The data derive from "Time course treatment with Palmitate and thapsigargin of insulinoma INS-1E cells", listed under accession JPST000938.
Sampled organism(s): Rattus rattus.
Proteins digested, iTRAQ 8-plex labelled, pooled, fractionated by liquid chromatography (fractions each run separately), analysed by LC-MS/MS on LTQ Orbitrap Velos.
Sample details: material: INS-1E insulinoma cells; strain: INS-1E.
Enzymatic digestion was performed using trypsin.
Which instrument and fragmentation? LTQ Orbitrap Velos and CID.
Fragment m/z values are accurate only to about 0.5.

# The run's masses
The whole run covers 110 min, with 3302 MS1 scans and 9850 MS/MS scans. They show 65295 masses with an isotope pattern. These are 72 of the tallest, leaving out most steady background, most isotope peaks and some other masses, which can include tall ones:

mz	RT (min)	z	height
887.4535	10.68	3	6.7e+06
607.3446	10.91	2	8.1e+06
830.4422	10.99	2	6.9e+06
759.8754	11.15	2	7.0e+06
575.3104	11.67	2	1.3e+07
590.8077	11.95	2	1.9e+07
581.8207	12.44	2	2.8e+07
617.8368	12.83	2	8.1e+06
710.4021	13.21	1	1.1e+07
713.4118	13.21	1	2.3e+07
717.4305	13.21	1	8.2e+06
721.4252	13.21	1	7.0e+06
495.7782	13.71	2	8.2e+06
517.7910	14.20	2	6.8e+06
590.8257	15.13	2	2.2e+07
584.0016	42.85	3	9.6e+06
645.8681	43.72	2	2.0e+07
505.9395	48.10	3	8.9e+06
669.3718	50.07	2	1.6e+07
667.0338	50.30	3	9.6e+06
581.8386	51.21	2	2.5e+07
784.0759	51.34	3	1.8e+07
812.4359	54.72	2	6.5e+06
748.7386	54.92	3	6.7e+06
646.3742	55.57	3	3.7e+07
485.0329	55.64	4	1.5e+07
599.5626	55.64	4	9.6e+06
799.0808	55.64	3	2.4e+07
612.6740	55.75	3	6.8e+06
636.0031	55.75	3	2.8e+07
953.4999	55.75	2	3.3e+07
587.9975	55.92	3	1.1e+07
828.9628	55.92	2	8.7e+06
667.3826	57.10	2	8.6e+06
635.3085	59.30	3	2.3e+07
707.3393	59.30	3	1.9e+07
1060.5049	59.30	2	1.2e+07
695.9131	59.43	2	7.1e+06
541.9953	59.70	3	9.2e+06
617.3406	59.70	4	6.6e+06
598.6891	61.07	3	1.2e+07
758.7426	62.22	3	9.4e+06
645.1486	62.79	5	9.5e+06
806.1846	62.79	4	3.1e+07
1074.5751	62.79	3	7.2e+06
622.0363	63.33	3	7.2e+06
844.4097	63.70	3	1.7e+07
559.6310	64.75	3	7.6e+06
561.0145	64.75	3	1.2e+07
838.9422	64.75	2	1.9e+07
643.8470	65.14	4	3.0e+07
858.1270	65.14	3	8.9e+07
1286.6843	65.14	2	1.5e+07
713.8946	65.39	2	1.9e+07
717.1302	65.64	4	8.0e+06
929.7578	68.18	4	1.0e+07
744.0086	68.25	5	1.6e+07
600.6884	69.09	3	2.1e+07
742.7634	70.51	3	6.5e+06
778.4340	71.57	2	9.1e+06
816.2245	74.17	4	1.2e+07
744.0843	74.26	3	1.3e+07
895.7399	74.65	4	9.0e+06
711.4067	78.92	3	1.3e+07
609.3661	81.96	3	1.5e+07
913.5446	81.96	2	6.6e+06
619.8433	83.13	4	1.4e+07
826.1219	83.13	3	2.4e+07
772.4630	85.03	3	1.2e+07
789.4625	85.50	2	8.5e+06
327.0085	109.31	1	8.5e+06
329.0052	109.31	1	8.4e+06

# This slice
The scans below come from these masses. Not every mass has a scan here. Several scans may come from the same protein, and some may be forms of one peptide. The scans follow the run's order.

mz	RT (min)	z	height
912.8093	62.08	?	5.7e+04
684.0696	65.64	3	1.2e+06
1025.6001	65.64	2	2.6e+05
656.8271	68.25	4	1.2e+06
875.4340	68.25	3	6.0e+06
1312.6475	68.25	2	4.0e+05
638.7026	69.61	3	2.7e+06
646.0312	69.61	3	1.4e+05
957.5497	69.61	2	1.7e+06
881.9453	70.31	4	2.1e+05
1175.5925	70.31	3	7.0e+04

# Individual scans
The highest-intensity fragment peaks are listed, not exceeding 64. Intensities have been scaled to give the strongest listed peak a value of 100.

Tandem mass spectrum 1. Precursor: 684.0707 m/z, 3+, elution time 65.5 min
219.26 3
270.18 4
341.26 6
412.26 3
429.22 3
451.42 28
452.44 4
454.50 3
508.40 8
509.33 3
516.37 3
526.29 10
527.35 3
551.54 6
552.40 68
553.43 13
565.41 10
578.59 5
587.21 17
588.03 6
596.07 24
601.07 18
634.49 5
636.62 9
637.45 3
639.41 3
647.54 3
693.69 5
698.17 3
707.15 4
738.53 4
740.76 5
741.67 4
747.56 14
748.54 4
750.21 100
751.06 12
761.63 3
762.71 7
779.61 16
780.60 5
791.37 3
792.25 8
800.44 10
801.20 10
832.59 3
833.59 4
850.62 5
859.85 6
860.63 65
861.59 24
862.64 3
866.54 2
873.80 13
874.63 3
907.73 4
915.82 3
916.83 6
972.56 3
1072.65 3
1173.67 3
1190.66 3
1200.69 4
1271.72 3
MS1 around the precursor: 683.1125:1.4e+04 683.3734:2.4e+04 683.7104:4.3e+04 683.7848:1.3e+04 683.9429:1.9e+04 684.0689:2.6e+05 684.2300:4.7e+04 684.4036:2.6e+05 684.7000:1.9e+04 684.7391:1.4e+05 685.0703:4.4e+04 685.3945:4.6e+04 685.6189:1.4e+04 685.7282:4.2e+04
Peptide matches:
1. (+304.21)-TVELLPDGAANLTK(+304.21) 99%
From: Coiled-coil domain-containing protein 22 (Ccdc22, P86182, Rattus norvegicus)
Marked peaks: y1 = 451.42, y2 = 552.40, y4 = 779.61, y5 = 850.62, y9 = 1190.66, y9 2+ = 596.07, b3 = 634.49, b4 = 747.56, b5 = 860.63, b7 = 1072.65, b8 2+ = 565.41, b9 = 1200.69, b9 2+ = 601.07, b10 = 1271.72, b10 2+ = 636.62, b12 2+ = 750.21, b13 2+ = 800.44, y3-H2O = 647.54, y4-H2O = 761.63, y5-NH3 = 833.59, y1 isotope = 452.44, y2 isotope = 553.43, b4 isotope = 748.54, y4 isotope = 780.60, b5 isotope = 861.59

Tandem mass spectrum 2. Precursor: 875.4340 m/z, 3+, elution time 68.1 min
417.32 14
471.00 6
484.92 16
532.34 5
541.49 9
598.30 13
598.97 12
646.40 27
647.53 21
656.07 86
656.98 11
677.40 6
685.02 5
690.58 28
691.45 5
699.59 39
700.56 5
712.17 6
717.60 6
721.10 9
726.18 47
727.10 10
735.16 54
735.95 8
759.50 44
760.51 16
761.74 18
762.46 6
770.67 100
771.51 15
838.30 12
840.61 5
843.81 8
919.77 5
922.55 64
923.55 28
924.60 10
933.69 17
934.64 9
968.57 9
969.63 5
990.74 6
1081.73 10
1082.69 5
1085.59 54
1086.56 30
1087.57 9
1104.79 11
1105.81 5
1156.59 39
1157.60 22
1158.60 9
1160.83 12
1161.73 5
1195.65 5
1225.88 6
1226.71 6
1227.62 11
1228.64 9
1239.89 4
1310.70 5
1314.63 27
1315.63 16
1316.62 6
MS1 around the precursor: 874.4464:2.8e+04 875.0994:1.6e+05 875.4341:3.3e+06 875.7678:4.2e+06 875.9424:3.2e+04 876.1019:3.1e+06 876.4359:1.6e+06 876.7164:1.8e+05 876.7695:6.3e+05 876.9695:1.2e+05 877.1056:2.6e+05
Peptide matches:
1. (+304.21)-SREYQLNDSAAYYLNDLER 99%
From: Guanine nucleotide-binding protein G(i) subunit alpha-2 (Gnai2, P04897, Rattus norvegicus)
Marked peaks: y3 = 417.32, y4 = 532.34, y5 = 646.40, y6 = 759.50, y7 = 922.55, y8 = 1085.59, y9 = 1156.59, y10 = 1227.62, y11 = 1314.63, b3 = 677.40, b4 = 840.61, b5 = 968.57, b5 2+ = 484.92, b6 = 1081.73, b6 2+ = 541.49, b7 = 1195.65, b7 2+ = 598.30, b8 = 1310.70, b8 2+ = 656.07, b9 2+ = 699.59, b10 2+ = 735.16, b11 2+ = 770.67, b13 2+ = 933.69, b16 2+ = 1104.79, b18 2+ = 1225.88, b9-H2O 2+ = 690.58, b10-H2O 2+ = 726.18, y6 isotope = 760.51, y7 isotope = 923.55, b5 isotope = 969.63, b6 isotope = 1082.69, y8 isotope = 1086.56, y9 isotope = 1157.60, y10 isotope = 1228.64, y11 isotope = 1315.63

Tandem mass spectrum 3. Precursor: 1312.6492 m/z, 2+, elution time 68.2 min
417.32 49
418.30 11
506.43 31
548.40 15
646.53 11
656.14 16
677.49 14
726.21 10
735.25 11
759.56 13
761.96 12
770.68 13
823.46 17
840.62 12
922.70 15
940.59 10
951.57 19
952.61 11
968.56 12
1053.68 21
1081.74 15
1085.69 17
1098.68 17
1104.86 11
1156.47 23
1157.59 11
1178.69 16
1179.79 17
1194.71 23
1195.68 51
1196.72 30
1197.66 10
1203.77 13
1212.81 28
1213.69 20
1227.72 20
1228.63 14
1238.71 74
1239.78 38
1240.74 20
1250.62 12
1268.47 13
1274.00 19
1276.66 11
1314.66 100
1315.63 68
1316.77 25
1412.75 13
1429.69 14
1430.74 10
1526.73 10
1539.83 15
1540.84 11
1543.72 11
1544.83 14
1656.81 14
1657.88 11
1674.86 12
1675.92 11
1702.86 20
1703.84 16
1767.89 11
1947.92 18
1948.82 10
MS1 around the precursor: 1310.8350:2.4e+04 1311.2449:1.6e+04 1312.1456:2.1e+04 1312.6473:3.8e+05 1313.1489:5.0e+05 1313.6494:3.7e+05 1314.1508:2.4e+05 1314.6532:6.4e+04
The same neutral mass as scan 2, at another charge and at about the same time. Recurring here: that scan's b6, b7, y3, y6, y8, y9, y10 and y11.
Peptide matches:
1. (+304.21)-SREYQLNDSAAYYLNDLER 99%
From: Guanine nucleotide-binding protein G(i) subunit alpha-2 (Gnai2, P04897, Rattus norvegicus)
Marked peaks: y3 = 417.32, y6 = 759.56, y8 = 1085.69, y9 = 1156.47, y10 = 1227.72, y11 = 1314.66, y12 = 1429.69, y13 = 1543.72, y14 = 1656.81, y16 = 1947.92, b2 = 548.40, b3 = 677.49, b4 = 840.62, b5 = 968.56, b6 = 1081.74, b7 = 1195.68, b11 = 1539.83, b12 = 1702.86, y13-NH3 = 1526.73, y15-NH3 = 1767.89, b4-NH3 = 823.46, b5-NH3 = 951.57, b7-NH3 = 1178.69, a5 = 940.59, a6 = 1053.68, a12 = 1674.86, y3 isotope = 418.30, b5-NH3 isotope = 952.61, y9 isotope = 1157.59, b7 isotope = 1196.72, y10 isotope = 1228.63, y11 isotope = 1315.63, y12 isotope = 1430.74, b11 isotope = 1540.84, y14 isotope = 1657.88, b12 isotope = 1703.84, y16 isotope = 1948.82

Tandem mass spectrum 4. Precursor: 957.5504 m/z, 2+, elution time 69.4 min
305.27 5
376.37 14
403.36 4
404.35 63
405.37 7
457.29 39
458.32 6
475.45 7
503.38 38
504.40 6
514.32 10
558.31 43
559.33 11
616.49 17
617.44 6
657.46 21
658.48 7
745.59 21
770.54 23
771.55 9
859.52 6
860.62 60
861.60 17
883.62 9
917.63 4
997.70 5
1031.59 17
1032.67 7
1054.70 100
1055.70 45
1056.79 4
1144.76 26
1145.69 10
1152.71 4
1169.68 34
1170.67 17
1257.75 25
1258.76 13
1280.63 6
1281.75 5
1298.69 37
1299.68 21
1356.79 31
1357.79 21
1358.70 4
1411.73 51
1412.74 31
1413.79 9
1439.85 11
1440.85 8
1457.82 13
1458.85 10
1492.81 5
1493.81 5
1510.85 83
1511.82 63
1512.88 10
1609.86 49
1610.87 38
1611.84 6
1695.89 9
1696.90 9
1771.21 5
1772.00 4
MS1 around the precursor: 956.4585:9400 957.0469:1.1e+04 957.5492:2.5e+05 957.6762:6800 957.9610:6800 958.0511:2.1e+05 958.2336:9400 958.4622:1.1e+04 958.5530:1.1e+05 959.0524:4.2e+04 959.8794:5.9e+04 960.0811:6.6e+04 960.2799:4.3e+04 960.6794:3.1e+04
Peptide matches:
1. (+304.21)-VVLEDGNLLVTPGAGR 99%
From: Dihydropyrimidinase-related protein 4 (Dpysl4, Q62951, Rattus norvegicus)
Marked peaks: y5 = 457.29, y6 = 558.31, y7 = 657.46, y8 = 770.54, y9 = 883.62, y10 = 997.70, y11 = 1054.70, y12 = 1169.68, y13 = 1298.69, y14 = 1411.73, y15 = 1510.85, b1 = 404.35, b2 = 503.38, b3 = 616.49, b4 = 745.59, b5 = 860.62, b6 = 917.63, b7 = 1031.59, b8 = 1144.76, b9 = 1257.75, b10 = 1356.79, b11 = 1457.82, y12-NH3 = 1152.71, y13-H2O = 1280.63, y15-H2O = 1492.81, y15-NH3 = 1493.81, b11-H2O = 1439.85, a1 = 376.37, a2 = 475.45, b1 isotope = 405.37, y5 isotope = 458.32, b2 isotope = 504.40, y6 isotope = 559.33, b3 isotope = 617.44, y7 isotope = 658.48, y8 isotope = 771.55, b5 isotope = 861.60, b7 isotope = 1032.67, y11 isotope = 1055.70, b8 isotope = 1145.69, y12 isotope = 1170.67, b9 isotope = 1258.76, y13 isotope = 1299.68, b10 isotope = 1357.79, y14 isotope = 1412.74, b11 isotope = 1458.85, y15 isotope = 1511.82

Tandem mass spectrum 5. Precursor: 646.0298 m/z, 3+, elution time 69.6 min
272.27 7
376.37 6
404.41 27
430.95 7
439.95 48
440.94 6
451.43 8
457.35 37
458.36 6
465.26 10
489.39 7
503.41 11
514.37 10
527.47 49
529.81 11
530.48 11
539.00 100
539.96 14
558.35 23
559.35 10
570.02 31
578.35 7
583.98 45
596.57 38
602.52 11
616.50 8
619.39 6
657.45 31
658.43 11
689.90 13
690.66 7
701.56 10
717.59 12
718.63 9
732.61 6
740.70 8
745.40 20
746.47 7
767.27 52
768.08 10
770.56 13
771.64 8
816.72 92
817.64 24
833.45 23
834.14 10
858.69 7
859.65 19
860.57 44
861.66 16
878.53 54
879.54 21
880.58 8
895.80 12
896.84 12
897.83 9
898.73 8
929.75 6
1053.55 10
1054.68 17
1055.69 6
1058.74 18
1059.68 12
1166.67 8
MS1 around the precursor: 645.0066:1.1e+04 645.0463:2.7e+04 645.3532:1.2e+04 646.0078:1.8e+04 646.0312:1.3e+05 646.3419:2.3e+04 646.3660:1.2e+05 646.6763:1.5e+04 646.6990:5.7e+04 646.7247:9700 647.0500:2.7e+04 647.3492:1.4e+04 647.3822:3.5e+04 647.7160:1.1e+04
Against scan 4, the neutral mass is about 21.98 Da heavier. Recurring here: scan 4's b1, b2, b3, y5, y6, y7, y8 and y11. Shifted by that mass: scan 4's b7 to 1053.55, b8 to 1166.67.
Peptide matches:
1. (+304.21)-VVLEDGNLLVTPGAGR with a sodium ion in place of a proton (+21.982 Da); the site is not settled 90%
From: Dihydropyrimidinase-related protein 4 (Dpysl4, Q62951, Rattus norvegicus)
Marked peaks: y5 = 457.35, y6 = 558.35, y7 = 657.45, y8 = 770.56, y11 = 1054.68, y12 2+ = 596.57, y15 2+ = 767.27, b1 = 404.41, b2 = 503.41, b3 = 616.50, b7 = 1053.55, b8 = 1166.67, b8 2+ = 583.98, b10 2+ = 689.90, b11 2+ = 740.70, a1 = 376.37, b7 2+ or y11 2+ = 527.47, y14 2+ or a4 = 717.59, y5 isotope = 458.36, y6 isotope = 559.35, y7 isotope = 658.43, y8 isotope = 771.64, y11 isotope = 1055.69

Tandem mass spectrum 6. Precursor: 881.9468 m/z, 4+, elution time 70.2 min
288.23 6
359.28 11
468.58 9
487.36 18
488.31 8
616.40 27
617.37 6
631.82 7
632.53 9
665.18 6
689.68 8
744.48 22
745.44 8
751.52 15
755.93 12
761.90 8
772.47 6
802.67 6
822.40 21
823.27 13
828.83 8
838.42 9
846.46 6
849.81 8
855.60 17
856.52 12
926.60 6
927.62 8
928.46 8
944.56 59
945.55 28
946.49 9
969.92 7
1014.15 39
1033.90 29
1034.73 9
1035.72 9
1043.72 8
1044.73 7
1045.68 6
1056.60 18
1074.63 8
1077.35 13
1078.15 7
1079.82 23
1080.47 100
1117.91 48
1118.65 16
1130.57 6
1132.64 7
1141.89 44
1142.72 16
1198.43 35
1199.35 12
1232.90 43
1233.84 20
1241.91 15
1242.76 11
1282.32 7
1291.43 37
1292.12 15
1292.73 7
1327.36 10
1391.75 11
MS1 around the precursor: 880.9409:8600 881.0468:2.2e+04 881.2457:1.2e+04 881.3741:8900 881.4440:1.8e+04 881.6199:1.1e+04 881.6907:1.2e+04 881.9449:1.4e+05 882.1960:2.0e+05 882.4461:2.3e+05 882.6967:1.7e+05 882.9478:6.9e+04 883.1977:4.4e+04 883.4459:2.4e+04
Peptide matches:
1. (+304.21)-SLGM(+15.99)NLVQVETEC(+57.02)RQSELSVAEQEQALR 99%
From: Coiled-coil domain-containing protein 22 (Ccdc22, P86182, Rattus norvegicus)
Marked peaks: y2 = 288.23, y3 = 359.28, y4 = 487.36, y5 = 616.40, y6 = 744.48, y8 = 944.56, y9 = 1043.72, y10 = 1130.57, b15 2+ = 1033.90, b16 2+ = 1077.35, b17 2+ = 1141.89, b18 2+ = 1198.43, b19 2+ = 1241.91, b20 2+ = 1291.43, y8-H2O = 926.60, b19-H2O 2+ = 1232.90, b20-H2O 2+ = 1282.32, y4 isotope = 488.31, y5 isotope = 617.37, y6 isotope = 745.44, y8 isotope = 945.55

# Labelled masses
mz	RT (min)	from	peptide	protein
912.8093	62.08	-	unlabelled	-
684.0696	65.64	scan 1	(+304.21)-TVELLPDGAANLTK(+304.21)	Ccdc22
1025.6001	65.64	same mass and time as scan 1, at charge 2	(+304.21)-TVELLPDGAANLTK(+304.21)	Ccdc22
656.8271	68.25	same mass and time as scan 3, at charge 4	(+304.21)-SREYQLNDSAAYYLNDLER	Gnai2
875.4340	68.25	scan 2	(+304.21)-SREYQLNDSAAYYLNDLER	Gnai2
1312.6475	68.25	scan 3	(+304.21)-SREYQLNDSAAYYLNDLER	Gnai2
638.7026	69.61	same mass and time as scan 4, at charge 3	(+304.21)-VVLEDGNLLVTPGAGR	Dpysl4
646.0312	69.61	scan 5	(+304.21)-VVLEDGNLLVTPGAGR with a sodium ion in place of a proton (+21.982 Da); the site is not settled	Dpysl4
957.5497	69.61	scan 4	(+304.21)-VVLEDGNLLVTPGAGR	Dpysl4
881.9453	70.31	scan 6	(+304.21)-SLGM(+15.99)NLVQVETEC(+57.02)RQSELSVAEQEQALR	Ccdc22
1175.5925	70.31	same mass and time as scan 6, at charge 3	(+304.21)-SLGM(+15.99)NLVQVETEC(+57.02)RQSELSVAEQEQALR	Ccdc22

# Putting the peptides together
- Scans 1 and 6: 2 peptides of Coiled-coil domain-containing protein 22 (Ccdc22, P86182, Rattus norvegicus). These scans cover residues 357-384 and 389-402 of its 627 residues.